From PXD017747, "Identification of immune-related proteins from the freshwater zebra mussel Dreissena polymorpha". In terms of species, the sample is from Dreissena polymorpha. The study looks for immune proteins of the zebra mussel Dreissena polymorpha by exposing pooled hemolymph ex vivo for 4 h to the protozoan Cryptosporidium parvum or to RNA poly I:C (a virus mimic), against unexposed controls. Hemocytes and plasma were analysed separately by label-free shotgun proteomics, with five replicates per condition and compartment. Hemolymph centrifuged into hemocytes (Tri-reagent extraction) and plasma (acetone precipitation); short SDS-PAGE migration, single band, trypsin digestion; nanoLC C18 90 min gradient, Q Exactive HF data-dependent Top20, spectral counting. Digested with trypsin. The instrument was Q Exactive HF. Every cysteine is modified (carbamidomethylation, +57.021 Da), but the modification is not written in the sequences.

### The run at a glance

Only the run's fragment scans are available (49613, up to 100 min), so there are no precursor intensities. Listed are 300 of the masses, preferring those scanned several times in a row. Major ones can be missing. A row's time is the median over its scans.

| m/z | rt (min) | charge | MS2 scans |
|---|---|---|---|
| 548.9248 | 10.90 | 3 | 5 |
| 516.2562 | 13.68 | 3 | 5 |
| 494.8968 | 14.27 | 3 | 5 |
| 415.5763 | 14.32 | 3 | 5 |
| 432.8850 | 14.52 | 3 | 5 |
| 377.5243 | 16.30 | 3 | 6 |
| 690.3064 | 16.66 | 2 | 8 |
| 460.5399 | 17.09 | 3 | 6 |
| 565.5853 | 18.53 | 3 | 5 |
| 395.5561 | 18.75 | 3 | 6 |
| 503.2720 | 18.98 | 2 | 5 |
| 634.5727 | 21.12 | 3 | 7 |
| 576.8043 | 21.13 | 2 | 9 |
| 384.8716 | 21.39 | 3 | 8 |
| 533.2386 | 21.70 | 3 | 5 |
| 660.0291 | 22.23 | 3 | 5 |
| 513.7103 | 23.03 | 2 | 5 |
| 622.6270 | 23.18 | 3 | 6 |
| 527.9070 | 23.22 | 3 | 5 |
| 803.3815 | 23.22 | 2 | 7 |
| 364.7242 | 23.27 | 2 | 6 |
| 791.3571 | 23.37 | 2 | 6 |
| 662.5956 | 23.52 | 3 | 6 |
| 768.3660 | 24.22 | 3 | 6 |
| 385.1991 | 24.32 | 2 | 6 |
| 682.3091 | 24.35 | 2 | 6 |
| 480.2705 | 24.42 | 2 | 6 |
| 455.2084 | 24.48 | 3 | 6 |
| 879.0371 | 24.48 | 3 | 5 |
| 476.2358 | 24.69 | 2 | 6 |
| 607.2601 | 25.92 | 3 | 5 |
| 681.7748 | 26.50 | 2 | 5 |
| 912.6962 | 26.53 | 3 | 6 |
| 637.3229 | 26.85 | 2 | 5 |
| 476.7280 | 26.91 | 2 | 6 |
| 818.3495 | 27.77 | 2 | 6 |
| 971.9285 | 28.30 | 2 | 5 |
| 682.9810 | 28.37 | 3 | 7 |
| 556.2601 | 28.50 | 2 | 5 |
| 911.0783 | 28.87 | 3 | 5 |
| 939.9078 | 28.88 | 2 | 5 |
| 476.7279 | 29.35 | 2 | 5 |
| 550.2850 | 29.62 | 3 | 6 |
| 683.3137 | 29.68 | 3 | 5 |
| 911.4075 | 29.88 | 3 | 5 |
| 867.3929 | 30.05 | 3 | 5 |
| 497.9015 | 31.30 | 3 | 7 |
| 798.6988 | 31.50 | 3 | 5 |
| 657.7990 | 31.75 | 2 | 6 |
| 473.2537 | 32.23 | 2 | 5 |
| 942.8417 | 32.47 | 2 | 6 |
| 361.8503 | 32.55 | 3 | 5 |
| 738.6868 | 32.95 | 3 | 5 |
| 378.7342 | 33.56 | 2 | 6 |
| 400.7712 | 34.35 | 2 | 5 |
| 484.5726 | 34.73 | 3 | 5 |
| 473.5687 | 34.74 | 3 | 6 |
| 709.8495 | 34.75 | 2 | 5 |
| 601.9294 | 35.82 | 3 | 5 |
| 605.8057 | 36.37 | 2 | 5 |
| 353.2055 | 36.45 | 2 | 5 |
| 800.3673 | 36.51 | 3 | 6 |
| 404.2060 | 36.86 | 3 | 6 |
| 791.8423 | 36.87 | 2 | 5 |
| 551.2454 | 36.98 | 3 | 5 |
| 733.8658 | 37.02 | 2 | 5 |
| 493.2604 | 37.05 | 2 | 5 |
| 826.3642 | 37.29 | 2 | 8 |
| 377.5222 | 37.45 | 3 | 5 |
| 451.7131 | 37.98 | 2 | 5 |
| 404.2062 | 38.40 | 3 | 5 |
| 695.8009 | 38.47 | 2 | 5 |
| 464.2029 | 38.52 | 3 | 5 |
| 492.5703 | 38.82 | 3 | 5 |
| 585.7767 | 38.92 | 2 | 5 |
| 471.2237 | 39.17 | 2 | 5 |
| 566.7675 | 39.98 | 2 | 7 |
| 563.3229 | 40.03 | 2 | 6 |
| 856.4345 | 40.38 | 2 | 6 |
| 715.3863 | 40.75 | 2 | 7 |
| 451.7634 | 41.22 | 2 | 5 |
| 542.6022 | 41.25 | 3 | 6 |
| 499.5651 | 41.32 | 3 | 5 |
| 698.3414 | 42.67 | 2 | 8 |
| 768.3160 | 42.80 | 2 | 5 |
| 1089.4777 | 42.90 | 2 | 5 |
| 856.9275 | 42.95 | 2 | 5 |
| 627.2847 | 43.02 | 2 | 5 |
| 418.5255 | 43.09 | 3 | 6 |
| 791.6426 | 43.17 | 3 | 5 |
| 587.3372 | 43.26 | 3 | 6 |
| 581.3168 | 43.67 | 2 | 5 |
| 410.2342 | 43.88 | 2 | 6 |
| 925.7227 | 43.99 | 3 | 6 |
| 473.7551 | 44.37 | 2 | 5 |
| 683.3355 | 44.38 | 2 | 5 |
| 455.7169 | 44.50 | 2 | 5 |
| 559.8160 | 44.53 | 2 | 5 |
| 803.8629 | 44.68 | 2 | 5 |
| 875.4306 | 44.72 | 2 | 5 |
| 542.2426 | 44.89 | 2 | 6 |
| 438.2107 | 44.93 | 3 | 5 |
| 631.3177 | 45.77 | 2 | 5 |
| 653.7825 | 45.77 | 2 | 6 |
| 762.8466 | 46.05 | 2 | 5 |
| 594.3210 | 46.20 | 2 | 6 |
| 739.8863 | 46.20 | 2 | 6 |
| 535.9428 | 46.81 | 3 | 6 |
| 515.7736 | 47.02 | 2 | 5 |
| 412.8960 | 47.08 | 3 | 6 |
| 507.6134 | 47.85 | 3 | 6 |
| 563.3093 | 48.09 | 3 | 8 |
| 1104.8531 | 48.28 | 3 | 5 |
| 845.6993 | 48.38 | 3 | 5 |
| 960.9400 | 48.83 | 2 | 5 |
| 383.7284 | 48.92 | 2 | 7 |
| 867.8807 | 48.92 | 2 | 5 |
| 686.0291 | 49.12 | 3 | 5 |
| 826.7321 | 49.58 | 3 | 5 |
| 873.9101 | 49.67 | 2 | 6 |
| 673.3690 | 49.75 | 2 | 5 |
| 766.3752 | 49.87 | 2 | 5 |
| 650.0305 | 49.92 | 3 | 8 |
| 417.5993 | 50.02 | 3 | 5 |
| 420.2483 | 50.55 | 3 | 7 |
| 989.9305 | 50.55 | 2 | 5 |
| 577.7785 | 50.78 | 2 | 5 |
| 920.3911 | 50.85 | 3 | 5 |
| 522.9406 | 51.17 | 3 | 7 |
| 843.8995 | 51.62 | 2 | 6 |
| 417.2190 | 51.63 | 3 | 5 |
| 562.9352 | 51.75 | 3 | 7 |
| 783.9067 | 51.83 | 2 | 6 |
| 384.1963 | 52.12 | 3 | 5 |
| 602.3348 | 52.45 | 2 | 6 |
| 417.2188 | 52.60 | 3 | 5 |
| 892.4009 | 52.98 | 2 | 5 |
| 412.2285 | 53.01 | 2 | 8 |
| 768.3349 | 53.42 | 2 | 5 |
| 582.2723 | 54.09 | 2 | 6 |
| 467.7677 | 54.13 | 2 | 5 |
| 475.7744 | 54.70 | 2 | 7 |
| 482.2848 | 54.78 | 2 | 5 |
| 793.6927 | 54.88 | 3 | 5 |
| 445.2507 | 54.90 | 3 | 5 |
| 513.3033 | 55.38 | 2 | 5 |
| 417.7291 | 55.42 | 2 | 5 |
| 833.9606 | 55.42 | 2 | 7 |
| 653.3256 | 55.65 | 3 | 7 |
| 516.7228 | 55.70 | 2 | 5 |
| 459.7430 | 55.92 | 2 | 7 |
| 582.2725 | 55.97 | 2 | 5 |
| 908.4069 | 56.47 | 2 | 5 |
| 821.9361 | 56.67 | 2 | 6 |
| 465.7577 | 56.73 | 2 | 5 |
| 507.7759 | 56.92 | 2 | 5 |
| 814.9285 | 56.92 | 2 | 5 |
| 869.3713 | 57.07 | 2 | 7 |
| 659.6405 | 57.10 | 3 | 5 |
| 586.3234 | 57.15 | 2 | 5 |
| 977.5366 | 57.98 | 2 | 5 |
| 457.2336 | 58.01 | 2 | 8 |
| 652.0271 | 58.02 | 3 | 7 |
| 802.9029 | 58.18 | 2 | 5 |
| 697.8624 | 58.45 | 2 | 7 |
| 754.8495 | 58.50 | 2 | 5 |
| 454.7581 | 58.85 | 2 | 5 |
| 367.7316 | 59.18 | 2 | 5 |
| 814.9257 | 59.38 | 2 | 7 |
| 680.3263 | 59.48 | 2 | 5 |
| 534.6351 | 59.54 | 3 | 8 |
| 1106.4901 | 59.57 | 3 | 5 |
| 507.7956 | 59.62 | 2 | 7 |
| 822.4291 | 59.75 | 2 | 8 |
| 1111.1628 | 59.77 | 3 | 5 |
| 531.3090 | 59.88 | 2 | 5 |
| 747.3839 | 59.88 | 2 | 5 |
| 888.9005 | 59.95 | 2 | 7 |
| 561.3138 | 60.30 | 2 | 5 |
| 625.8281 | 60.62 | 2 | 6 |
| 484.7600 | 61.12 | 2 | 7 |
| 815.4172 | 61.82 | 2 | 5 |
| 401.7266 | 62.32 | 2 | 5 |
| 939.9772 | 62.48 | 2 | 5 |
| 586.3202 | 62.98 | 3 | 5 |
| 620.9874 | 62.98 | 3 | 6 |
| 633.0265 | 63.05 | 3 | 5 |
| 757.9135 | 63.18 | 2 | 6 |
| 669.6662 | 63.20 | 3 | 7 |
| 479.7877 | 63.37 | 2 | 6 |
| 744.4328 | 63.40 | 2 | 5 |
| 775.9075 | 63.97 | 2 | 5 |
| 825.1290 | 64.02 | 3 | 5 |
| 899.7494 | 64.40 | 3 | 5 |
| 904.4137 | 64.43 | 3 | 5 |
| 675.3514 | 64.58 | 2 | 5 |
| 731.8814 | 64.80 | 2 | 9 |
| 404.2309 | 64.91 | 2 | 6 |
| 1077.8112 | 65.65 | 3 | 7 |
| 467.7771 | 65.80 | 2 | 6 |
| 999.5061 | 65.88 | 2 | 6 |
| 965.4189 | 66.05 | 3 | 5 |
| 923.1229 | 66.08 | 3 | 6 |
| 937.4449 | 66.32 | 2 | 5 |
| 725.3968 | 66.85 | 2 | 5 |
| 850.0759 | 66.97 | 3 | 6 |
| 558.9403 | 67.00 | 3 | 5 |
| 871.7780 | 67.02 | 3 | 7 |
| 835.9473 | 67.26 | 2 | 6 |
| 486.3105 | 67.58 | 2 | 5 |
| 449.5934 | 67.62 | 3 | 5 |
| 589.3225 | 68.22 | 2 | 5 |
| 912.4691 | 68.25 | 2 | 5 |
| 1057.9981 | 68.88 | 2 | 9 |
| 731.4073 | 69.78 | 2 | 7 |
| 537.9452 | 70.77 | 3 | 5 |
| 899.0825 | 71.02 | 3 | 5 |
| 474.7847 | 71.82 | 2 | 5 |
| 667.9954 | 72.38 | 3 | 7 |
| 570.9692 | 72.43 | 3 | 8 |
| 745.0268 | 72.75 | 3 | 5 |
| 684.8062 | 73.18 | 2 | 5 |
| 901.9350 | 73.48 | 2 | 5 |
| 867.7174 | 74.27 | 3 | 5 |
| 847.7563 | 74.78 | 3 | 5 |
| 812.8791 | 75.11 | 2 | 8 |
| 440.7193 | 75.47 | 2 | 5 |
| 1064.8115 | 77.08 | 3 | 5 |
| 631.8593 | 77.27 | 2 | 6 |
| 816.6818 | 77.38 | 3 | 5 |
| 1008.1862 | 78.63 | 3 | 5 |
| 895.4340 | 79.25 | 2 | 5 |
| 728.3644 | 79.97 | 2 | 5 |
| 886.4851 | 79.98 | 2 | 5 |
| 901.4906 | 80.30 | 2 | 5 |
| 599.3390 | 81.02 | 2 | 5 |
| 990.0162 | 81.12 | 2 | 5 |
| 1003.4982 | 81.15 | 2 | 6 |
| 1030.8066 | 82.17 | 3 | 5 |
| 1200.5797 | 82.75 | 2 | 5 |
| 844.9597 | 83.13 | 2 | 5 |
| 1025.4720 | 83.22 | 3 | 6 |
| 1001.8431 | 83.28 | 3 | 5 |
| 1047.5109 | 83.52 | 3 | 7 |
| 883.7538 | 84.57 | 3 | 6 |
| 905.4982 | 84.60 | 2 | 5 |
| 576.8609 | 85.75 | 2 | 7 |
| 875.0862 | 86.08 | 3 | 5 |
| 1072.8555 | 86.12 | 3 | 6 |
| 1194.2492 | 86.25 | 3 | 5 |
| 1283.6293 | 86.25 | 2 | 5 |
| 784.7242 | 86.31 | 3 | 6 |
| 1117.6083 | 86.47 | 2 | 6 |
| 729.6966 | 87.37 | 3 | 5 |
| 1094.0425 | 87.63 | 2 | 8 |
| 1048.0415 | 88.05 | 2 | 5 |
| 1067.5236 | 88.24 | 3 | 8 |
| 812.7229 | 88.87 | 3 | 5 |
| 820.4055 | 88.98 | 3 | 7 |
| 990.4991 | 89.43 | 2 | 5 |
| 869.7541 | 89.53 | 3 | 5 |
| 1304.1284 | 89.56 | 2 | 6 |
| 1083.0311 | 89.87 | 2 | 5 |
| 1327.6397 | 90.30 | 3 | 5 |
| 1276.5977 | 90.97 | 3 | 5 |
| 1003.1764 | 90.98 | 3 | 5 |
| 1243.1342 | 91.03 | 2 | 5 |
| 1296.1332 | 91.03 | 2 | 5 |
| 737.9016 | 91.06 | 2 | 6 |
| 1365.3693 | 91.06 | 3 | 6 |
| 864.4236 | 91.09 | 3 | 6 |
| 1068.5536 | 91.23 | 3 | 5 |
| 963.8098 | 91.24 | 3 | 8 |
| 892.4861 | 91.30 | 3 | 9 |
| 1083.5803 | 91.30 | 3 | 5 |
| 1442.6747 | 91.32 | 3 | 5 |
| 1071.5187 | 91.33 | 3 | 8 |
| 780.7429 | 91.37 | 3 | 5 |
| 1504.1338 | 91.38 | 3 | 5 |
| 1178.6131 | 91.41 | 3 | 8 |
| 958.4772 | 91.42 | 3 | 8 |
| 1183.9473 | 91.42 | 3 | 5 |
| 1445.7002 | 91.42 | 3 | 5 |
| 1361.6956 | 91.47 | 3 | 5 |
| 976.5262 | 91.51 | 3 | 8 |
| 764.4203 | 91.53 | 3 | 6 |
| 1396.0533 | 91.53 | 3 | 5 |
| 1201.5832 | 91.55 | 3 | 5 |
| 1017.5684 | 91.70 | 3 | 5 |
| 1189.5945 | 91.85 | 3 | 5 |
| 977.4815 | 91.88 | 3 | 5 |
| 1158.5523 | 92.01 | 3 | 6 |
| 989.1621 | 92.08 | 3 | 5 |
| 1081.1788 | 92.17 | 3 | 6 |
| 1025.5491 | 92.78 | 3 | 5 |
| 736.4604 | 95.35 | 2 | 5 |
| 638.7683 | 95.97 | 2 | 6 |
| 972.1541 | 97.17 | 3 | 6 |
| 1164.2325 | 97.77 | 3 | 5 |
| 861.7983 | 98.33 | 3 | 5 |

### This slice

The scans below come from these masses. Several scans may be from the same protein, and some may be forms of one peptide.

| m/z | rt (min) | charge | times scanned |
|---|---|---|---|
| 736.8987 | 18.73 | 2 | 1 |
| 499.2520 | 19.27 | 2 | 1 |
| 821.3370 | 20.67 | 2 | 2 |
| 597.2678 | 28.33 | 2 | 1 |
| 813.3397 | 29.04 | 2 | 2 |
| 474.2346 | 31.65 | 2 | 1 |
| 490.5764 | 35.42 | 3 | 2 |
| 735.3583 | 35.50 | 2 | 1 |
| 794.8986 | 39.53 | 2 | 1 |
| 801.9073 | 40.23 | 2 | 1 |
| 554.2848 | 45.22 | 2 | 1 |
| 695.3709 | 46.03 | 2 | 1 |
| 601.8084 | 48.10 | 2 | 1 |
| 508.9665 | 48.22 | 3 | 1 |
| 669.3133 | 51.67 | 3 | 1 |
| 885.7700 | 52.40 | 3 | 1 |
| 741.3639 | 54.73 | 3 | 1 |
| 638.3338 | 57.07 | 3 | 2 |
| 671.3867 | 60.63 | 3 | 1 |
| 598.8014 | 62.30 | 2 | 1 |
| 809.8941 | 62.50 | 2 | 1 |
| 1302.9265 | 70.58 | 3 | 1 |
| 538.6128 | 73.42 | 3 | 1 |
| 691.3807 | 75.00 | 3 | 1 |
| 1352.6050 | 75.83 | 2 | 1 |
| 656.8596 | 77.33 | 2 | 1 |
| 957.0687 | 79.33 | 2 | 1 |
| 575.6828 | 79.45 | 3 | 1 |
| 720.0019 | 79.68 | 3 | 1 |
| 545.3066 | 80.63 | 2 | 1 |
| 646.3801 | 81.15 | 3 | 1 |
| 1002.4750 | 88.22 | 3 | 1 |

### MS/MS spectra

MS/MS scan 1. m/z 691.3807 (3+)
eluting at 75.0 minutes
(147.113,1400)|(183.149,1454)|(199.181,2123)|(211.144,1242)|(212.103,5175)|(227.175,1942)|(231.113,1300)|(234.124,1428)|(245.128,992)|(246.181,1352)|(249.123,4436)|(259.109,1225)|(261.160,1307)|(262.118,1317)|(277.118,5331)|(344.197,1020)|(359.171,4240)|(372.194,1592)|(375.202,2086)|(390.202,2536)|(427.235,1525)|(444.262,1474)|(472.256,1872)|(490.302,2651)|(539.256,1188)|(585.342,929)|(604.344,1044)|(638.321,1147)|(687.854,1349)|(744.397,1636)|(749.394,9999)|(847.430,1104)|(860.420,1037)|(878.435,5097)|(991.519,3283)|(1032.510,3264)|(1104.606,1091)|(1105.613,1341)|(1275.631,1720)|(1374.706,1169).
Best match: LPNFILVDKGQNENPFVK
Estimated confidence: 99%
From: VWFA domain-containing protein (DPMN_143807, A0A9D4JKC9)
Matched peaks: y1 at 147.113, a2 at 183.149, b2 at 211.144, y2 at 246.181, internal-PFV at 344.197, internal-PNF at 359.171, internal-NFI at 375.202, a4 at 444.262, b4 at 472.256, y4 at 490.302, b5 at 585.342, y5 at 604.344, y11++ at 638.321, y12++ at 687.854, y13++ at 744.397, y7 at 847.430, y9 at 1032.510, y11 at 1275.631, y12 at 1374.706

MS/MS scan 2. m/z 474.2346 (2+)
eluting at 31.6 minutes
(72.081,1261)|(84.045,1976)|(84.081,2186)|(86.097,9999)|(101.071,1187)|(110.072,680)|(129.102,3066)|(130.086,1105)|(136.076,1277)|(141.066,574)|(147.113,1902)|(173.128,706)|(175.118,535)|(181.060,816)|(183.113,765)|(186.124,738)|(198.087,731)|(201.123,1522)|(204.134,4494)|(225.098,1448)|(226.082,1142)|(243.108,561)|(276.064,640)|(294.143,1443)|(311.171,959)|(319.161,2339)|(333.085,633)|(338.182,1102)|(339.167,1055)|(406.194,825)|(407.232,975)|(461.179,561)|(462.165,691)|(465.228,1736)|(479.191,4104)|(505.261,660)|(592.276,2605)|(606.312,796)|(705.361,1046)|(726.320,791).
Best match: QNLLCN(+0.98)GK
Estimated confidence: 99%
From: VWFA domain-containing protein (DPMN_143807, A0A9D4JKC9)
Matched peaks: Q-NH3 immonium at 84.045, K-NH3 immonium at 84.081, L/I immonium at 86.097, a1 at 101.071, y1-H2O at 129.102, y1-NH3 at 130.086, y1 at 147.113, y2-H2O at 186.124, y2 at 204.134, b2-H2O at 225.098, b2-NH3 at 226.082, b2 at 243.108, internal-CN(+0.98) at 276.064, y3 at 319.161, internal-CN(+0.98)G at 333.085, b3-H2O at 338.182, b3-NH3 at 339.167, y4-H2O at 461.179, y4-NH3 at 462.165, precursor-H2O++ at 465.228, y4 at 479.191, y5 at 592.276, y6 at 705.361, b6-H2O at 726.320

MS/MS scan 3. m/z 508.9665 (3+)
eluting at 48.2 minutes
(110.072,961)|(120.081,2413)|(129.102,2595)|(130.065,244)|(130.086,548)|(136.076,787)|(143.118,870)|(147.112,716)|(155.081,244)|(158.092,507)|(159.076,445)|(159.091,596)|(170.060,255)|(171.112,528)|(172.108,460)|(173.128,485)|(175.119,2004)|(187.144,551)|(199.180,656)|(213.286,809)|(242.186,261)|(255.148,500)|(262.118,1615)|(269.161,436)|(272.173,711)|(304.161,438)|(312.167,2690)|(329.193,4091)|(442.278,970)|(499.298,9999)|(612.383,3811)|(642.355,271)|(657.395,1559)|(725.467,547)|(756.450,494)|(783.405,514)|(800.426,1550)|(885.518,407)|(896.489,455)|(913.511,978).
Best match: LKGTAGNTGLIGLPGR
Estimated confidence: 98%
From: EGF-like domain-containing protein (DPMN_152553, A0A9D4J7F9)
Matched peaks: internal-GL-CO at 143.118, internal-PG at 155.081, y1-NH3 at 158.092, internal-GT at 159.076, internal-GL at 171.112, y1 at 175.119, b2 at 242.186, y3-NH3 at 312.167, y3 at 329.193, y4 at 442.278, y5 at 499.298, y6 at 612.383, b7 at 642.355, y7 at 725.467, b9-NH3 at 783.405, b9 at 800.426, a10 at 885.518, b10-NH3 at 896.489, b10 at 913.511

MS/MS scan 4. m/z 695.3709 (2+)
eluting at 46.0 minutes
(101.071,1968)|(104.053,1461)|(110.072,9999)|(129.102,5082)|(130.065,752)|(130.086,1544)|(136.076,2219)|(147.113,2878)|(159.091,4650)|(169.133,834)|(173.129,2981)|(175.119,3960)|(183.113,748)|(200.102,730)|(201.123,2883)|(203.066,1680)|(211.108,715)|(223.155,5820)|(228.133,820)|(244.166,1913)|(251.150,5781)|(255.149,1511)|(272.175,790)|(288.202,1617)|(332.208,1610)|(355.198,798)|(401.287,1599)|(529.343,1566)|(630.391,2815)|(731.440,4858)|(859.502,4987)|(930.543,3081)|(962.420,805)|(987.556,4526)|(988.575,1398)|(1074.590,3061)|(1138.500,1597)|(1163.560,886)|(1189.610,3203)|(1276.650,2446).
Best match: LSDSGAQTTQLLR
Estimated confidence: 99%
From: VWFA domain-containing protein (DPMN_006182, A0A9D4MTM5)
Matched peaks: Q immonium at 101.071, a2 at 173.129, y1 at 175.119, b2-H2O at 183.113, internal-AQ at 200.102, b2 at 201.123, internal-SD at 203.066, y2 at 288.202, y3 at 401.287, y4 at 529.343, y5 at 630.391, y6 at 731.440, y7 at 859.502, y8 at 930.543, y9 at 987.556, y10 at 1074.590, y11 at 1189.610, y12 at 1276.650

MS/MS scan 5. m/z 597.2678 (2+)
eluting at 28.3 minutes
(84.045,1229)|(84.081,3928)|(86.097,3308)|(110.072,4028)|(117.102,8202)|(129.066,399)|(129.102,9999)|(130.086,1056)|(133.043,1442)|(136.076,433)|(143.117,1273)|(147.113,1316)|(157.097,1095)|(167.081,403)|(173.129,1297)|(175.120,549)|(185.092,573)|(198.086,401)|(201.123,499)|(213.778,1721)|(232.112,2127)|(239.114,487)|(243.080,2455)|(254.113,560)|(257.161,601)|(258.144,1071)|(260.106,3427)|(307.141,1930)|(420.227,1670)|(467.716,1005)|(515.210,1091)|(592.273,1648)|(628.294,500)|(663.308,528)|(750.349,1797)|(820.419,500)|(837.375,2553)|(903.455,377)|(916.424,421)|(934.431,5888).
Best match: VCPSSAGDLCK
Estimated confidence: 99%
From: ZP domain-containing protein (DPMN_046899, A0A9D4I2N2)
Matched peaks: K-NH3 immonium at 84.081, L/I immonium at 86.097, y1-H2O at 129.102, y1-NH3 at 130.086, C(cam) immonium at 133.043, y1 at 147.113, a2 at 232.112, b2 at 260.106, y2 at 307.141, y3 at 420.227, y9++ at 467.716, internal-PSSAGD at 515.210, y5 at 592.273, y6 at 663.308, y7 at 750.349, y8 at 837.375, y9-H2O at 916.424, y9 at 934.431

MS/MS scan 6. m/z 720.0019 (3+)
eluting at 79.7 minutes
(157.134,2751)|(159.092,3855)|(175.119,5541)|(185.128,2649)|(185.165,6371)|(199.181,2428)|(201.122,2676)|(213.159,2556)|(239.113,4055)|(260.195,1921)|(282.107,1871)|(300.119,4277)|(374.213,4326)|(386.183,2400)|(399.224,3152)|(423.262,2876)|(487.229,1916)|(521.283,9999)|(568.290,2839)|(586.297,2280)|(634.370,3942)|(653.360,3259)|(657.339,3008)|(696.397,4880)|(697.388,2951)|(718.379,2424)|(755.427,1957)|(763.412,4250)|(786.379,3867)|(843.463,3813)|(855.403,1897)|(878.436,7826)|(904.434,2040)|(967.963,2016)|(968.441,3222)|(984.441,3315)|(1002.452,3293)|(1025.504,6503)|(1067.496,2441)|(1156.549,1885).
Best match: THFTVAESEMFDEIFAQR
Estimated confidence: 99%
From: Sulfotransferase domain-containing protein (DPMN_045902, A0A9D4I0C9)
Matched peaks: y1 at 175.119, internal-TV at 201.122, b2 at 239.113, y3 at 374.213, b3 at 386.183, b4 at 487.229, y4 at 521.283, b5-H2O at 568.290, b5 at 586.297, y5 at 634.370, b6 at 657.339, y6 at 763.412, b7 at 786.379, b8-H2O at 855.403, y7 at 878.436, b9-H2O at 984.441, b9 at 1002.452, y8 at 1025.504, y9 at 1156.549

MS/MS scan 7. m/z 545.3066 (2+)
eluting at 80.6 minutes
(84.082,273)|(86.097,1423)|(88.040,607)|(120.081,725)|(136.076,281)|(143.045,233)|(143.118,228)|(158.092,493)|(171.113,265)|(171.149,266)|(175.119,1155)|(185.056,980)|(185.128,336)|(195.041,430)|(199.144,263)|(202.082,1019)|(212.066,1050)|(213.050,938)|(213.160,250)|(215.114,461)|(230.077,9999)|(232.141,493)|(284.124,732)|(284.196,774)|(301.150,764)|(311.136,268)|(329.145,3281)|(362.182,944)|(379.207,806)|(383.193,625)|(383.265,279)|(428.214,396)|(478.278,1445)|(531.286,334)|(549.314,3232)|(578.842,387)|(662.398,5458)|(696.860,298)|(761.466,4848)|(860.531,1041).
Best match: DNVVLAVFGR
Estimated confidence: 75%
Matched peaks: L/I immonium at 86.097, a1 at 88.040, F immonium at 120.081, internal-AV-CO at 143.118, y1-NH3 at 158.092, internal-AV at 171.113, internal-VV-CO at 171.149, y1 at 175.119, internal-LA at 185.128, internal-VV at 199.144, a2 at 202.082, b2-H2O at 212.066, b2-NH3 at 213.050, internal-VL at 213.160, y2-NH3 at 215.114, b2 at 230.077, y2 at 232.141, internal-VLA at 284.196, a3 at 301.150, b3-H2O at 311.136, b3 at 329.145, y3-NH3 at 362.182, y3 at 379.207, internal-VVLA at 383.265, b4 at 428.214, y4 at 478.278, y5 at 549.314, y6 at 662.398, y7 at 761.466, y8 at 860.531

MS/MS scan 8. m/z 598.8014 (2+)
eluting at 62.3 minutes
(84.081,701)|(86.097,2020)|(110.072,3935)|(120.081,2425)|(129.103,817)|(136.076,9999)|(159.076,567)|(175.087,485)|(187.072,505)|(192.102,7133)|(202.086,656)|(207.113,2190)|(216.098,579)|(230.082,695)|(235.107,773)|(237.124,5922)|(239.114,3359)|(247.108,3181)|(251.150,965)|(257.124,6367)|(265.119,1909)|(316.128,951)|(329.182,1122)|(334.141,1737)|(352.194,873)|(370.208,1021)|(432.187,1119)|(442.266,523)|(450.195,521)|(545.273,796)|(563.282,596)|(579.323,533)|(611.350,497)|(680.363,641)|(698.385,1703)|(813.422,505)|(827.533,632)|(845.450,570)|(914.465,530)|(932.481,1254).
Best match: YTSFSGALIHT
Estimated confidence: 99%
From: C1q domain-containing protein (DPMN_190397, A0A9D4DU40)
Matched peaks: L/I immonium at 86.097, H immonium at 110.072, F immonium at 120.081, Y immonium at 136.076, internal-SF-CO at 207.113, internal-SGA at 216.098, internal-SF at 235.107, a2 at 237.124, y2-H2O at 239.114, b2-H2O at 247.108, internal-IH at 251.150, y2 at 257.124, b2 at 265.119, internal-SGAL at 329.182, b3-H2O at 334.141, y3-H2O at 352.194, y3 at 370.208, y6 at 611.350, y7 at 698.385, y8 at 845.450, y9-H2O at 914.465, y9 at 932.481

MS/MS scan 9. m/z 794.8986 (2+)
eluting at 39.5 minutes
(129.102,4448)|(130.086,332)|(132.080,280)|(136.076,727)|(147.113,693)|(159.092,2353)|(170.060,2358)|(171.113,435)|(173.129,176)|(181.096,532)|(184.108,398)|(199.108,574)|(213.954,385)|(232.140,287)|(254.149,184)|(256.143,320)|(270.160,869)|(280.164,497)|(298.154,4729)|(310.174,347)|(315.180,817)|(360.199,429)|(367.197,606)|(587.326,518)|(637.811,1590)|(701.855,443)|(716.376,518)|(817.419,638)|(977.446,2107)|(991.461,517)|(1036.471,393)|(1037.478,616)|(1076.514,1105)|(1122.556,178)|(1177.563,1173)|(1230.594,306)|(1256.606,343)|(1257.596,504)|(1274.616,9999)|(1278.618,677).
Best match: WKPTVCTENIQGR
Estimated confidence: 99%
From: VWFA domain-containing protein (DPMN_143807, A0A9D4JKC9)
Matched peaks: W immonium at 159.092, internal-PT-CO at 171.113, internal-PT-H2O at 181.096, internal-PT at 199.108, y2 at 232.140, b2-NH3 at 298.154, b2 at 315.180, y3 at 360.199, y5 at 587.326, y11++ at 637.811, y12++ at 701.855, y7 at 817.419, y8 at 977.446, y9 at 1076.514, y10 at 1177.563, y11-H2O at 1256.606, y11-NH3 at 1257.596, y11 at 1274.616

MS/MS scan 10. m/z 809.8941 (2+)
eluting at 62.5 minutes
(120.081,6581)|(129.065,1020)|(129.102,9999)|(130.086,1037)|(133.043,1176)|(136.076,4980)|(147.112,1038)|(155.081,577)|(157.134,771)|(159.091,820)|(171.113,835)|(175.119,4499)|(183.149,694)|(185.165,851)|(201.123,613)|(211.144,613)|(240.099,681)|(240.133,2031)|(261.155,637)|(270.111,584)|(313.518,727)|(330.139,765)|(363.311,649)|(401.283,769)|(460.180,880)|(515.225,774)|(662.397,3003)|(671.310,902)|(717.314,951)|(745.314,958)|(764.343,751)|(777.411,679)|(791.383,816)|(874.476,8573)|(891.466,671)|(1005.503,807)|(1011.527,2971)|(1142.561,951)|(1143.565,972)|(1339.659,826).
Best match: SGANFMHPDGAFLVR
Estimated confidence: 99%
From: Growth factor receptor-bound protein 2 (DPMN_030915, A0A9D4RHJ1)
Matched peaks: F immonium at 120.081, internal-GA at 129.065, y1 at 175.119, b4 at 330.139, b5-NH3 at 460.180, y6 at 662.397, a7 at 717.314, b7 at 745.314, y7 at 777.411, y8 at 874.476, y9 at 1011.527, y10 at 1142.561, y10 iso1 at 1143.565

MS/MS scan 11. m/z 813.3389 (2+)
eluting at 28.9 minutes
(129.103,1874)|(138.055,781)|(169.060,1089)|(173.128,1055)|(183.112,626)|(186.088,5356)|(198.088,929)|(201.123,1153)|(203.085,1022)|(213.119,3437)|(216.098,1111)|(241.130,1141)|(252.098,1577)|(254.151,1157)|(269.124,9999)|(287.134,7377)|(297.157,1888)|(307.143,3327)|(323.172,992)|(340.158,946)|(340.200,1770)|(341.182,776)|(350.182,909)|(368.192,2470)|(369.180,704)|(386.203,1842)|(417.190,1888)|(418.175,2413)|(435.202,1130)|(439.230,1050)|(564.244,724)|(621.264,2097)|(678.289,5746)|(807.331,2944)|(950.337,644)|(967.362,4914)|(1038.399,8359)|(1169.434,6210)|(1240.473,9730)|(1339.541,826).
Best match: ANTVAMACEGGEQCK
Estimated confidence: 99%
From: NTR domain-containing protein (DPMN_186243, A0A9D4I807)
Matched peaks: y1-H2O at 129.103, b2-NH3 at 169.060, internal-TV-CO at 173.128, internal-TV-H2O at 183.112, b2 at 186.088, internal-NT-H2O at 198.088, internal-TV at 201.123, internal-AM at 203.085, internal-NT at 216.098, b3-H2O at 269.124, b3 at 287.134, y2 at 307.143, b4-H2O at 368.192, b4-NH3 at 369.180, b4 at 386.203, y3-H2O at 417.190, y3-NH3 at 418.175, y3 at 435.202, b5-H2O at 439.230, y4 at 564.244, y5 at 621.264, y6 at 678.289, y7 at 807.331, y8-NH3 at 950.337, y8 at 967.362, y9 at 1038.399, y10 at 1169.434, y11 at 1240.473, y12 at 1339.541

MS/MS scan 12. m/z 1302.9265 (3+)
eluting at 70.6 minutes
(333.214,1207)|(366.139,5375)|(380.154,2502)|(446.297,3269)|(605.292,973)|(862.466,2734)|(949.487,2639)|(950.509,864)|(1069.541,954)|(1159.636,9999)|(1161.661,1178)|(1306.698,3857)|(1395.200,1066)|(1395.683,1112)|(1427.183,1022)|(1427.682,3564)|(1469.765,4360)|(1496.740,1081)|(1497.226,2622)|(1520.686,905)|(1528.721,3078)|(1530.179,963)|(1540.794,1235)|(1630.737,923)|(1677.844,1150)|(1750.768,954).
Best match: no confident match

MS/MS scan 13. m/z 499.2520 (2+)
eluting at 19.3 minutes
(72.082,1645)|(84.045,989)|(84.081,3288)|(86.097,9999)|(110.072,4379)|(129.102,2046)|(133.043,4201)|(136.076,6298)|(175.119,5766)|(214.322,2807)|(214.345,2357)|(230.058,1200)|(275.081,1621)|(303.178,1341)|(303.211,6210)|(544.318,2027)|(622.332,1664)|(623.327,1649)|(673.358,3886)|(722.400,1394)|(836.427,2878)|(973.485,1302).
Best match: no confident match

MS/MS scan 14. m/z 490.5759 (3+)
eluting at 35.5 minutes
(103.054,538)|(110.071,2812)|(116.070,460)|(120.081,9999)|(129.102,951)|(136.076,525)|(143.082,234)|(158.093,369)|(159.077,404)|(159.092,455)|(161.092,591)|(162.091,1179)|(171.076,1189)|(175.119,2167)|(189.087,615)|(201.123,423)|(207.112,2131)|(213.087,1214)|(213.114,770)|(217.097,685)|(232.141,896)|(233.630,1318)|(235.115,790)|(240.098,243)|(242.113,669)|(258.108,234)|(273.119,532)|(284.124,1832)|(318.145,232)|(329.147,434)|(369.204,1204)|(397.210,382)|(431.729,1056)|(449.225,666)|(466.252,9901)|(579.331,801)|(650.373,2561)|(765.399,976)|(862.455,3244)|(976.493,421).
Best match: FSTSANPDAIPHGR
Estimated confidence: 99%
From: EGF-like domain-containing protein (DPMN_152553, A0A9D4J7F9)
Matched peaks: H immonium at 110.071, F immonium at 120.081, y1-NH3 at 158.093, internal-SA at 159.077, internal-ST-CO at 161.092, internal-ST-H2O at 171.076, y1 at 175.119, internal-ST at 189.087, a2 at 207.112, internal-PD at 213.087, b2-H2O at 217.097, y2 at 232.141, y4++ at 233.630, internal-SAN at 273.119, internal-PDA at 284.124, b3-H2O at 318.145, y3 at 369.204, internal-PDAI at 397.210, y8++ at 431.729, y4-NH3 at 449.225, y4 at 466.252, y5 at 579.331, y6 at 650.373, y7 at 765.399, y8 at 862.455, y9 at 976.493

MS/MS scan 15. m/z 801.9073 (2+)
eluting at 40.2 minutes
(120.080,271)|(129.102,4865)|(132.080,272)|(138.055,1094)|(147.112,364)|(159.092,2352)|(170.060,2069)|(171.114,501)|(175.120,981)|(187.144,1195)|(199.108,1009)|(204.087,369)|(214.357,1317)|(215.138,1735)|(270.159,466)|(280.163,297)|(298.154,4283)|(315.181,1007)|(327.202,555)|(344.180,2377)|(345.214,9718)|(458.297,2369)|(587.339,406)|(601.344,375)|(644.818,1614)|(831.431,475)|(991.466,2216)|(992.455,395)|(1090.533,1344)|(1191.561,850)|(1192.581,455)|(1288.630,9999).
Best match: WKPTVCTE(+14.02)NIQGR
Estimated confidence: 40%
From: VWFA domain-containing protein (DPMN_143807, A0A9D4JKC9), if the peptide is right
Matched peaks: W immonium at 159.092, internal-PT-CO at 171.114, y1 at 175.120, internal-PT at 199.108, b2-NH3 at 298.154, b2 at 315.181, internal-KPT at 327.202, y11++ at 644.818, y7 at 831.431, y8 at 991.466, y9 at 1090.533, y10 at 1191.561, y11 at 1288.630

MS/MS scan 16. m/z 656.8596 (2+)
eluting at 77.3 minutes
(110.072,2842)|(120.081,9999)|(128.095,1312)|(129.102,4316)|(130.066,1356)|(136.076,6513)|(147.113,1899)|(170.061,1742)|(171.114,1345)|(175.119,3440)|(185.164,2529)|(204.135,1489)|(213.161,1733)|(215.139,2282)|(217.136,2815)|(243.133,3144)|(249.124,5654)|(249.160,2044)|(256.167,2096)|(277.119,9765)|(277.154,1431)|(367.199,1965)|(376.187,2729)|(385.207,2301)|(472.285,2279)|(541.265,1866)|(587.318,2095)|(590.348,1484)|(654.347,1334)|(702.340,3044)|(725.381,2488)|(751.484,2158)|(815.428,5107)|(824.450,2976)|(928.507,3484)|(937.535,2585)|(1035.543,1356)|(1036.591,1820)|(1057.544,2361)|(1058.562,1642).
Best match: AALEIIDDLSPR
Estimated confidence: 99%
From: Uncharacterized protein (DPMN_029955, A0A9D4M070)
Matched peaks: y1 at 175.119, b3 at 256.167, b4-H2O at 367.199, b4 at 385.207, y4 at 472.285, y5 at 587.318, y6 at 702.340, y7 at 815.428, y8 at 928.507, y9 at 1057.544

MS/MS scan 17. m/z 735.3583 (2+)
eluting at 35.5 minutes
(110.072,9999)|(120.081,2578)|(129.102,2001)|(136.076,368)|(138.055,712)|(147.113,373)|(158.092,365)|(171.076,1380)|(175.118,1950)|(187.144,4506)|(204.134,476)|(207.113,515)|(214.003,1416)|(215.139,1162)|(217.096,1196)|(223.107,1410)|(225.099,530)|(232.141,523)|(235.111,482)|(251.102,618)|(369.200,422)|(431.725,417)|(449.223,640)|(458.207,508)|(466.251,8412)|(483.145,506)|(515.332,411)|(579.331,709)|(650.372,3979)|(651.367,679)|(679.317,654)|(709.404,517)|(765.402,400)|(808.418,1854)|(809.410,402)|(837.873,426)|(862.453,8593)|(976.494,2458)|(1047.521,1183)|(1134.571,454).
Same neutral mass as scan 14, in a different charge state and at about the same time. Recurring here: scan 14's y3, y4, y5, y6, y7, y8, y8++ and y9.
Best match: FSTSANPDAIPHGR
Estimated confidence: 99%
From: EGF-like domain-containing protein (DPMN_152553, A0A9D4J7F9)
Matched peaks: H immonium at 110.072, F immonium at 120.081, y1-NH3 at 158.092, y1 at 175.118, a2 at 207.113, b2-H2O at 217.096, y2 at 232.141, b2 at 235.111, y3 at 369.200, y8++ at 431.725, y4-NH3 at 449.223, y4 at 466.251, y5 at 579.331, y6 at 650.372, y7 at 765.402, y8 at 862.453, y9 at 976.494, y10 at 1047.521, y11 at 1134.571

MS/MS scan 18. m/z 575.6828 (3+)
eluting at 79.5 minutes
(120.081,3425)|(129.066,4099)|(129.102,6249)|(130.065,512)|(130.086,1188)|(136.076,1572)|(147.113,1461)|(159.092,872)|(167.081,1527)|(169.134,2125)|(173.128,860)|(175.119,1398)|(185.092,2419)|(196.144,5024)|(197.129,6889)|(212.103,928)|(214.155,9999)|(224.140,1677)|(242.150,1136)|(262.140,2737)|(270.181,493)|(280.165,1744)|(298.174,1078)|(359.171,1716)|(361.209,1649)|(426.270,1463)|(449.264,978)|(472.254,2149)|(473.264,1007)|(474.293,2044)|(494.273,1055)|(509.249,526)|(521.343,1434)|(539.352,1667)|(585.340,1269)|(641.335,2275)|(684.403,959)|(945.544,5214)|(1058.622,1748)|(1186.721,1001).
Best match: QIPSIKLPNFILVDK
Estimated confidence: 99%
From: VWFA domain-containing protein (DPMN_143807, A0A9D4JKC9)
Matched peaks: F immonium at 120.081, y1-H2O at 129.102, y1-NH3 at 130.086, y1 at 147.113, a2 at 214.155, b2-H2O at 224.140, b2 at 242.150, y2 at 262.140, internal-IPS-H2O at 280.165, internal-IPS at 298.174, internal-PNF at 359.171, y3 at 361.209, internal-PSIK at 426.270, internal-LPNF at 472.254, y4 at 474.293, internal-PSIKL at 539.352, internal-PNFIL at 585.340, y8 at 945.544, y9 at 1058.622, y10 at 1186.721

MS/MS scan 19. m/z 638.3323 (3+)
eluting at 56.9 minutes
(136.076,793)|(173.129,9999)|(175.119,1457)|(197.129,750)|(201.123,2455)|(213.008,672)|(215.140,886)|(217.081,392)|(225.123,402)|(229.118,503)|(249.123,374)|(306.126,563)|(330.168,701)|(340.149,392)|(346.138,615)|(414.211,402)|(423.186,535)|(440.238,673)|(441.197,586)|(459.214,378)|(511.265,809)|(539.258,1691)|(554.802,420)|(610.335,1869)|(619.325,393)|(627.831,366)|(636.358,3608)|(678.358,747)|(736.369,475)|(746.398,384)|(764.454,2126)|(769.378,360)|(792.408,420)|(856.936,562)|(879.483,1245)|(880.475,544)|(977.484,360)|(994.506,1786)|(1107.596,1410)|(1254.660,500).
Best match: TVELDTFLDDKPVQHR
Estimated confidence: 99%
From: Actin-modulator (DPMN_118095, A0A9D4JQT0)
Matched peaks: a2 at 173.129, y1 at 175.119, internal-PV at 197.129, b2 at 201.123, internal-DT at 217.081, internal-VE at 229.118, internal-TF at 249.123, b3 at 330.168, y3 at 440.238, y5-NH3 at 619.325, y10++ at 627.831, y5 at 636.358, y11++ at 678.358, y6 at 764.454, y13++ at 792.408, y14++ at 856.936, y7 at 879.483, y8-NH3 at 977.484, y8 at 994.506, y9 at 1107.596, y10 at 1254.660

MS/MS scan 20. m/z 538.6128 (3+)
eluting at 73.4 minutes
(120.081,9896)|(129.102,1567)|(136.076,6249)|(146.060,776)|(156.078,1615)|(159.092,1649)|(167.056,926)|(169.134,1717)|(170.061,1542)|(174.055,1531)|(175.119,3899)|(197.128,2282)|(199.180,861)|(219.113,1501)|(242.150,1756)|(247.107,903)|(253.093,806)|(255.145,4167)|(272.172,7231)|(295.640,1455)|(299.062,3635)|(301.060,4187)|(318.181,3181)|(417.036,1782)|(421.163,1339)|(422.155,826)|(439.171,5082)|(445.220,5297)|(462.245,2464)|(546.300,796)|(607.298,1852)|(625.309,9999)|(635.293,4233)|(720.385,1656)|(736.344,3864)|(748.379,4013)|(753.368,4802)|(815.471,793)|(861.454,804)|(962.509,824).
Best match: unassigned

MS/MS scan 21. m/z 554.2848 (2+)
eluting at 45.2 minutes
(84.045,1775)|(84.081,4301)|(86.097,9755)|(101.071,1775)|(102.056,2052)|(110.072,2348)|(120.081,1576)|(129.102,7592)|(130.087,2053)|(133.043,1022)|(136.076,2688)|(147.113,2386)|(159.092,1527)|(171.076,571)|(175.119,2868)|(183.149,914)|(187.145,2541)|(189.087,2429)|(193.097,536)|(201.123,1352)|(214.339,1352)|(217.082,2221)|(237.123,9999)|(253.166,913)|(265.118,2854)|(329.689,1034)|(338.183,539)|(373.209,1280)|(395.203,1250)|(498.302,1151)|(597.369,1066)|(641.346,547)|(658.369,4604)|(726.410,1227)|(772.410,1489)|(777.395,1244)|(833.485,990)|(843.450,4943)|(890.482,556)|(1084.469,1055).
Best match: TYANPCILR
Estimated confidence: 99%
From: Kazal-like domain-containing protein (DPMN_037644, A0A9D4MDT3)
Matched peaks: L/I immonium at 86.097, C(cam) immonium at 133.043, Y immonium at 136.076, y1 at 175.119, a2 at 237.123, b2 at 265.118, y5++ at 329.689, y5-NH3 at 641.346, y5 at 658.369, y6 at 772.410, y7 at 843.450

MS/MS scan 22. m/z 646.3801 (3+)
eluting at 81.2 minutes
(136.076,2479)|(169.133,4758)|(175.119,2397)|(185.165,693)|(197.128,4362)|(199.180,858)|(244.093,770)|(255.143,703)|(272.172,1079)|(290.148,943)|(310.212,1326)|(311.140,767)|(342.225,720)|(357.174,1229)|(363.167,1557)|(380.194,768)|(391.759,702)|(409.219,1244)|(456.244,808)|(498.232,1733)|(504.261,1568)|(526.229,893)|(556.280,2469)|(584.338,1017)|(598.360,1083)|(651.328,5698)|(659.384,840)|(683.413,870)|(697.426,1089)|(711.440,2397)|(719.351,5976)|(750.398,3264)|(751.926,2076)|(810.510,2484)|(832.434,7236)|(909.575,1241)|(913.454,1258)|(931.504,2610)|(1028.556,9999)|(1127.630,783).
Best match: ILKDQLVVPVIYFYAR
Estimated confidence: 99%
From: C1q domain-containing protein (DPMN_190397, A0A9D4DU40)
Matched peaks: Y immonium at 136.076, b3-H2O++ at 169.133, y1 at 175.119, internal-VP at 197.128, a2 at 199.180, internal-DQ at 244.093, internal-PVI at 310.212, internal-YF at 311.140, internal-DQL at 357.174, y3 at 409.219, internal-DQLV at 456.244, b5 at 598.360, b6 at 711.440, y5 at 719.351, b7 at 810.510, y6 at 832.434, b8 at 909.575, y7 at 931.504, y8 at 1028.556, y9 at 1127.630

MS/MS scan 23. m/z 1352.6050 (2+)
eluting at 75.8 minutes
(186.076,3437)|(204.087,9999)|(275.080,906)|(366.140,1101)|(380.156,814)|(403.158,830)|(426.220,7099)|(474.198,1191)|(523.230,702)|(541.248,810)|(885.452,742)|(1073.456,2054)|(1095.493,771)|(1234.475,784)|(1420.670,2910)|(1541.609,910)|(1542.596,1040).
Best match: none found

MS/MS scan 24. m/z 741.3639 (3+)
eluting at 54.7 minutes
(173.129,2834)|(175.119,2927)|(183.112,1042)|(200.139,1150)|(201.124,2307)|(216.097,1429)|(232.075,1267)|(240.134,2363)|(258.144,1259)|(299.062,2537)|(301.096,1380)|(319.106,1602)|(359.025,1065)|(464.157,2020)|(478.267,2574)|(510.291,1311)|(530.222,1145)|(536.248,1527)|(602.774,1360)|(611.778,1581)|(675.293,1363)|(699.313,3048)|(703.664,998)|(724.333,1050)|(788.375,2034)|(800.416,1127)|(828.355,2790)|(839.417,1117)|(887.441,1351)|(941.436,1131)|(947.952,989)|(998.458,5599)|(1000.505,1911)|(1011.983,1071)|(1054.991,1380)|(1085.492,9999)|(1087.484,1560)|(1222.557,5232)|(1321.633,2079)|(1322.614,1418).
Best match: ISGASEKDIVHSGLEYTMER
Estimated confidence: 99%
From: glutamate dehydrogenase [NAD(P)(+)] (DPMN_024306, A0A9D4LPJ0)
Matched peaks: a2 at 173.129, y1 at 175.119, b2-H2O at 183.112, b2 at 201.124, internal-SGA at 216.097, b3-H2O at 240.134, b3 at 258.144, y4 at 536.248, y10-H2O++ at 602.774, y10++ at 611.778, y5 at 699.313, y19+++ at 703.664, b8 at 788.375, y6 at 828.355, y14++ at 839.417, y7 at 941.436, y8 at 998.458, y19++ at 1054.991, y9 at 1085.492, y10 at 1222.557, y11 at 1321.633

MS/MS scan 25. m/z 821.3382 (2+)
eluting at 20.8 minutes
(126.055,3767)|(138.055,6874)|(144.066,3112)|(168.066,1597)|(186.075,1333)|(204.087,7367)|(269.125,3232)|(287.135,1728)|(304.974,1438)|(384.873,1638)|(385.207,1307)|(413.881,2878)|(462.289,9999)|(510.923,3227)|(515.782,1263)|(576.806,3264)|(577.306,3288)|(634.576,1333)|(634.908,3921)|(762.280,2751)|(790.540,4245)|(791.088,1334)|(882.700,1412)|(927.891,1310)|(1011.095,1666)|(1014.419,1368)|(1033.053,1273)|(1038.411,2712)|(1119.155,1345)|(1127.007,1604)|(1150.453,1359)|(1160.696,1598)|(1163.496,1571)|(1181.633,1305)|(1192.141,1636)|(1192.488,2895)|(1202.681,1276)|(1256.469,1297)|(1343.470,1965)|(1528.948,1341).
Against scan 11, the neutral mass is about 16.00 Da heavier. Shared peaks include that scan's b3 and y9. Moved by the same mass: scan 11's y11 to 1256.469.
Best match: ANTVAM(+15.99)ACEGGEQCK
Estimated confidence: 60%
From: NTR domain-containing protein (DPMN_186243, A0A9D4I807), if the peptide is right
Matched peaks: b3-H2O at 269.125, b3 at 287.135, y9 at 1038.411, y11 at 1256.469

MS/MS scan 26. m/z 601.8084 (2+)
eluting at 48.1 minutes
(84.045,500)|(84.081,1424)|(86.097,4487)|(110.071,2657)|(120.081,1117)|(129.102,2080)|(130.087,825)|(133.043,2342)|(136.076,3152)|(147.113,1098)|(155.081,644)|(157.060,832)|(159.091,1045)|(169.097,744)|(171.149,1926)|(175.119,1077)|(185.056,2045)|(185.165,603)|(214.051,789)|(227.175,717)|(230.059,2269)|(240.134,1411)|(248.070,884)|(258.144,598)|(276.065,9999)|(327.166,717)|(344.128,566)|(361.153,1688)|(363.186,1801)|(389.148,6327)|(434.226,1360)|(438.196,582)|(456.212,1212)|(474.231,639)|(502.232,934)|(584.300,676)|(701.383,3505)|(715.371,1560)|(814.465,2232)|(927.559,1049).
Best match: CDILVPAASEK
Estimated confidence: 99%
From: glutamate dehydrogenase [NAD(P)(+)] (DPMN_024306, A0A9D4LPJ0)
Matched peaks: E-H2O immonium at 84.045, K-NH3 immonium at 84.081, L/I immonium at 86.097, y1-H2O at 129.102, y1-NH3 at 130.087, a1 at 133.043, y1 at 147.113, internal-PA at 169.097, internal-IL at 227.175, internal-PAA at 240.134, a2 at 248.070, y2-H2O at 258.144, b2 at 276.065, internal-PAAS at 327.166, a3 at 361.153, y3 at 363.186, b3 at 389.148, y4 at 434.226, internal-PAASE at 456.212, b4 at 502.232, y6-H2O at 584.300, y7 at 701.383, y8 at 814.465

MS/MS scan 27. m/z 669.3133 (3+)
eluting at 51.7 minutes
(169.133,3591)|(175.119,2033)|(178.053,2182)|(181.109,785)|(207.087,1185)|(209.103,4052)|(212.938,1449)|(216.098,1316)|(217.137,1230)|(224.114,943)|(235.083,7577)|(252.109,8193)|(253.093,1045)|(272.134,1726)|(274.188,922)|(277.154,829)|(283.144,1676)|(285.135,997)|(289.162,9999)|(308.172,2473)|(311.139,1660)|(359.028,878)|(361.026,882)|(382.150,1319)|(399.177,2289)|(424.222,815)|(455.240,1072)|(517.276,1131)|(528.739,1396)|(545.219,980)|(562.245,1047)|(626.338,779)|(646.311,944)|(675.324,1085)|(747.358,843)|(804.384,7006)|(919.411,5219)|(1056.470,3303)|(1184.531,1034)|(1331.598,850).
Best match: no confident match

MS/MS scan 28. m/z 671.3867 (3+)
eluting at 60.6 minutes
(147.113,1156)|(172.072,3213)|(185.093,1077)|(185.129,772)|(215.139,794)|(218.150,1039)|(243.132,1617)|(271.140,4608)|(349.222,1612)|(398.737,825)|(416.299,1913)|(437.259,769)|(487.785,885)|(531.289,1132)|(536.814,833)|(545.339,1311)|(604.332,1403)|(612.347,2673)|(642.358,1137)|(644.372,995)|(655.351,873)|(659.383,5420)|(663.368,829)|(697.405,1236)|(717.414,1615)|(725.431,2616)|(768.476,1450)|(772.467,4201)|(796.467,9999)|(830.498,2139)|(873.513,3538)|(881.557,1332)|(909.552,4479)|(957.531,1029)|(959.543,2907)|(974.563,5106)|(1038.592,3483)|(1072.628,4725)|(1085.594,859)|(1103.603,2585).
Best match: VLRNELALETTLNEIRK
Estimated confidence: 99%
From: Uncharacterized protein (DPMN_133661, A0A9D4FUR4)
Matched peaks: y1 at 147.113, internal-LA at 185.129, internal-TL at 215.139, internal-EL at 243.132, b7++ at 398.737, y3 at 416.299, y7++ at 437.259, y8++ at 487.785, y4 at 545.339, b5 at 612.347, y5-NH3 at 642.358, y11++ at 644.372, y5 at 659.383, b6 at 725.431, a7 at 768.476, y6 at 772.467, b7 at 796.467, y7 at 873.513, a8 at 881.557, b8 at 909.552, y8-NH3 at 957.531, y8 at 974.563, b9 at 1038.592, y9-H2O at 1085.594, y9 at 1103.603
Likely interfering peptide: NGVLEIIKEEAK, charge 2, m/z 671.88; its peaks: b2 at 172.072, y2 at 218.150, b3 at 271.140, y5 at 604.332, y6 at 717.414, y7 at 830.498, y8 at 959.543, y9 at 1072.628

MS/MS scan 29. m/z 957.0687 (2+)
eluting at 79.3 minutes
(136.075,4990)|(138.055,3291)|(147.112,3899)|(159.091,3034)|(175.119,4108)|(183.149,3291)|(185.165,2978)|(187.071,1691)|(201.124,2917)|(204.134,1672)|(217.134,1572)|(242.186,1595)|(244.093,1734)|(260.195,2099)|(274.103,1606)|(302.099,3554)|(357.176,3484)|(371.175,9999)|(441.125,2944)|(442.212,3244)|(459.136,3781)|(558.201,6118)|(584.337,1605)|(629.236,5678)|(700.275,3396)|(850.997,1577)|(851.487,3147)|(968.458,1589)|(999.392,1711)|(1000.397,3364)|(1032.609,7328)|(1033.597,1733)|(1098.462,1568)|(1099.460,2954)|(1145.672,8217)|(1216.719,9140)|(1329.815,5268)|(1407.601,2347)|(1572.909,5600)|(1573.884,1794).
Best match: VLKNELALTTTLNEILK
Estimated confidence: 99%
From: C1q domain-containing protein (DPMN_022546, A0A9D4SBT0)
Matched peaks: y1 at 147.112, a2 at 185.165, y2-H2O at 242.186, y2 at 260.195, internal-NEL at 357.176, b5 at 584.337, y15++ at 850.997, y9 at 1032.609, y10 at 1145.672, y11 at 1216.719, y12 at 1329.815, y14 at 1572.909

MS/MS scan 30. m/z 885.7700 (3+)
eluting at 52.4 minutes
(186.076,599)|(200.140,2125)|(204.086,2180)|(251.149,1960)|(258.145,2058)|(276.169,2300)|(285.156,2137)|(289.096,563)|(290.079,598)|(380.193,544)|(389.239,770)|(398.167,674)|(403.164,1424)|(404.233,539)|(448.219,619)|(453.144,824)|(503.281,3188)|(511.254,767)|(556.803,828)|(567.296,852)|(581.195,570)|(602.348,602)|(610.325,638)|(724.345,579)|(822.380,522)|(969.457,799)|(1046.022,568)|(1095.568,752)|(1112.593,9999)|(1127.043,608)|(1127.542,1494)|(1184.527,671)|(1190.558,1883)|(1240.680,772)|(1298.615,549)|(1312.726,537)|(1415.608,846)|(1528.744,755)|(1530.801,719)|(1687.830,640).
Best match: FKGAYCEISAGCAKPEGNLVNLEK
Estimated confidence: 90%
From: EGF-like domain-containing protein (DPMN_152553, A0A9D4J7F9)
Matched peaks: internal-AK at 200.140, y2-H2O at 258.145, b2 at 276.169, internal-GNL at 285.156, internal-AGC at 289.096, internal-CE at 290.079, y3 at 389.239, internal-PEGN at 398.167, internal-CEI at 403.164, b4 at 404.233, internal-YCE at 453.144, y4 at 503.281, internal-PEGNL at 511.254, y10++ at 556.803, b5 at 567.296, y5 at 602.348, b8 at 969.457, y10-NH3 at 1095.568, y10 at 1112.593, b11 at 1184.527, b22++ at 1190.558, y11 at 1240.680, b13 at 1415.608

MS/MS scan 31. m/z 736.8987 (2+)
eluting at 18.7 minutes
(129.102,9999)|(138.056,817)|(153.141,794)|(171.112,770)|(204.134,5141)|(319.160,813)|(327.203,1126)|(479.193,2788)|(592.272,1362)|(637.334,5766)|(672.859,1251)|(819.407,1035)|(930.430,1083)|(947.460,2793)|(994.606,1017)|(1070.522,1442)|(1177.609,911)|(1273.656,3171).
Relative to scan 2, the neutral mass is about 525.33 Da heavier. Recurring here: that scan's y2, y3, y4 and y5.
Best match: KAPTKQNLLCN(+0.98)GK
Estimated confidence: 99%
From: VWFA domain-containing protein (DPMN_143807, A0A9D4JKC9)
Matched peaks: y1-H2O at 129.102, y2 at 204.134, y3 at 319.160, internal-PTK at 327.203, y4 at 479.193, y5 at 592.272, y11++ at 637.334, y12++ at 672.859, y7 at 819.407, y8-NH3 at 930.430, y8 at 947.460, b9 at 994.606, y11 at 1273.656

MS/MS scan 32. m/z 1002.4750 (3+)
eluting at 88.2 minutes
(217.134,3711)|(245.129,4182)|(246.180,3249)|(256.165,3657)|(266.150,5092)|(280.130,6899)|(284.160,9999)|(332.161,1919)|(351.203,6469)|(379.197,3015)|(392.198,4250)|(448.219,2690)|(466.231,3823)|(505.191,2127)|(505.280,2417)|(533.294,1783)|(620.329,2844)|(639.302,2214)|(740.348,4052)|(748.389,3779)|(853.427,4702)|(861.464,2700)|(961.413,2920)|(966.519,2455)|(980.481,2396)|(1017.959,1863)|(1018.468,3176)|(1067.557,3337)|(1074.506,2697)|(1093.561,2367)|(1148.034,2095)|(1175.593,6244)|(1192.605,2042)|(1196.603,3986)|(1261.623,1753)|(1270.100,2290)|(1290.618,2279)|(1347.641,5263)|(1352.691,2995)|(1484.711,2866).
Best match: none found
Some peaks fit a peptide that may have been co-isolated: LKFSPEYDIVSVDSAGVETIITDDYVK, charge 3, m/z 1001.84; its peaks: y2 at 246.180, y5 at 639.302, y6 at 740.348, y7 at 853.427, y8 at 966.519, y9 at 1067.557, b9 at 1093.561, y10 at 1196.603, y12 at 1352.691

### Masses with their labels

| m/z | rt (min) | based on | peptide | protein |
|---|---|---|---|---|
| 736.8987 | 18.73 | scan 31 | KAPTKQNLLCN(+0.98)GK | VWFA domain-containing protein (A0A9D4JKC9) |
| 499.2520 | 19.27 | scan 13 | unlabelled | - |
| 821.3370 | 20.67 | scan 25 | ANTVAM(+15.99)ACEGGEQCK (uncertain) | NTR domain-containing protein (A0A9D4I807), if the peptide is right |
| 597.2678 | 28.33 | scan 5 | VCPSSAGDLCK | ZP domain-containing protein (A0A9D4I2N2) |
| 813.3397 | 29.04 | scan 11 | ANTVAMACEGGEQCK | NTR domain-containing protein (A0A9D4I807) |
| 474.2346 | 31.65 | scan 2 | QNLLCN(+0.98)GK | VWFA domain-containing protein (A0A9D4JKC9) |
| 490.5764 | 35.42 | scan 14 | FSTSANPDAIPHGR | EGF-like domain-containing protein (A0A9D4J7F9) |
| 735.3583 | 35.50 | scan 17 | FSTSANPDAIPHGR | EGF-like domain-containing protein (A0A9D4J7F9) |
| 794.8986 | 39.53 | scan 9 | WKPTVCTENIQGR | VWFA domain-containing protein (A0A9D4JKC9) |
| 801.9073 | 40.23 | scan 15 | WKPTVCTE(+14.02)NIQGR (only a guess) | VWFA domain-containing protein (A0A9D4JKC9), if the peptide is right |
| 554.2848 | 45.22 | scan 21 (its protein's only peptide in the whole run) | TYANPCILR | Kazal-like domain-containing protein (A0A9D4MDT3) (rests on one peptide) |
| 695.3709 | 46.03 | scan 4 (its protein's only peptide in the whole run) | LSDSGAQTTQLLR | VWFA domain-containing protein (A0A9D4MTM5) (rests on one peptide) |
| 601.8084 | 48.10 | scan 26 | CDILVPAASEK | glutamate dehydrogenase [NAD(P)(+)] (A0A9D4LPJ0) |
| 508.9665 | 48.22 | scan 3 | LKGTAGNTGLIGLPGR | EGF-like domain-containing protein (A0A9D4J7F9) |
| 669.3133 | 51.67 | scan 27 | unlabelled | - |
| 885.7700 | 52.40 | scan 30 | FKGAYCEISAGCAKPEGNLVNLEK | EGF-like domain-containing protein (A0A9D4J7F9) |
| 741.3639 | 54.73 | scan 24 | ISGASEKDIVHSGLEYTMER | glutamate dehydrogenase [NAD(P)(+)] (A0A9D4LPJ0) |
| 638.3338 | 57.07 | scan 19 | TVELDTFLDDKPVQHR | Actin-modulator (A0A9D4JQT0) |
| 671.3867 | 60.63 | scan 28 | VLRNELALETTLNEIRK | Uncharacterized protein (A0A9D4FUR4) |
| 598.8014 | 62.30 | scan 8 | YTSFSGALIHT | C1q domain-containing protein (A0A9D4DU40) |
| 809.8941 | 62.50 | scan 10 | SGANFMHPDGAFLVR | Growth factor receptor-bound protein 2 (A0A9D4RHJ1) |
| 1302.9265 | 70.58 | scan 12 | unlabelled | - |
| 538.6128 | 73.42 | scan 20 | unlabelled | - |
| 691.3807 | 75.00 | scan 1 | LPNFILVDKGQNENPFVK | VWFA domain-containing protein (A0A9D4JKC9) |
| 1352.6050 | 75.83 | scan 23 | unlabelled | - |
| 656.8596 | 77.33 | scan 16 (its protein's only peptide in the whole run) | AALEIIDDLSPR | Uncharacterized protein (A0A9D4M070) (rests on one peptide) |
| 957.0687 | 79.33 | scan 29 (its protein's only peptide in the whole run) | VLKNELALTTTLNEILK | C1q domain-containing protein (A0A9D4SBT0) (rests on one peptide) |
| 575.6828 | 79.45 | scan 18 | QIPSIKLPNFILVDK | VWFA domain-containing protein (A0A9D4JKC9) |
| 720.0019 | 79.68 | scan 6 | THFTVAESEMFDEIFAQR | Sulfotransferase domain-containing protein (A0A9D4I0C9) |
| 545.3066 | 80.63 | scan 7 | DNVVLAVFGR (uncertain) | - |
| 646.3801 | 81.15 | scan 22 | ILKDQLVVPVIYFYAR | C1q domain-containing protein (A0A9D4DU40) |
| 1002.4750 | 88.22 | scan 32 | unlabelled | - |

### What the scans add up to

- Scans 1, 2, 9, 18 and 31: 5 peptides of VWFA domain-containing protein (DPMN_143807, A0A9D4JKC9). These scans cover residues 87-110, 173-185 and 255-267 of its 908 residues. Scan 15 may belong here too.
- Scans 3, 14, 17 and 30: 3 peptides of EGF-like domain-containing protein (DPMN_152553, A0A9D4J7F9). These scans cover residues 63-76, 152-175 and 243-258 of its 409 residues.
- Scans 8 and 22: 2 peptides of C1q domain-containing protein (DPMN_190397, A0A9D4DU40). These scans cover residues 129-144 and 256-266 of its 266 residues.
- Scans 24 and 26: 2 peptides of glutamate dehydrogenase [NAD(P)(+)] (DPMN_024306, A0A9D4LPJ0). These scans cover residues 361-371 and 482-501 of its 543 residues.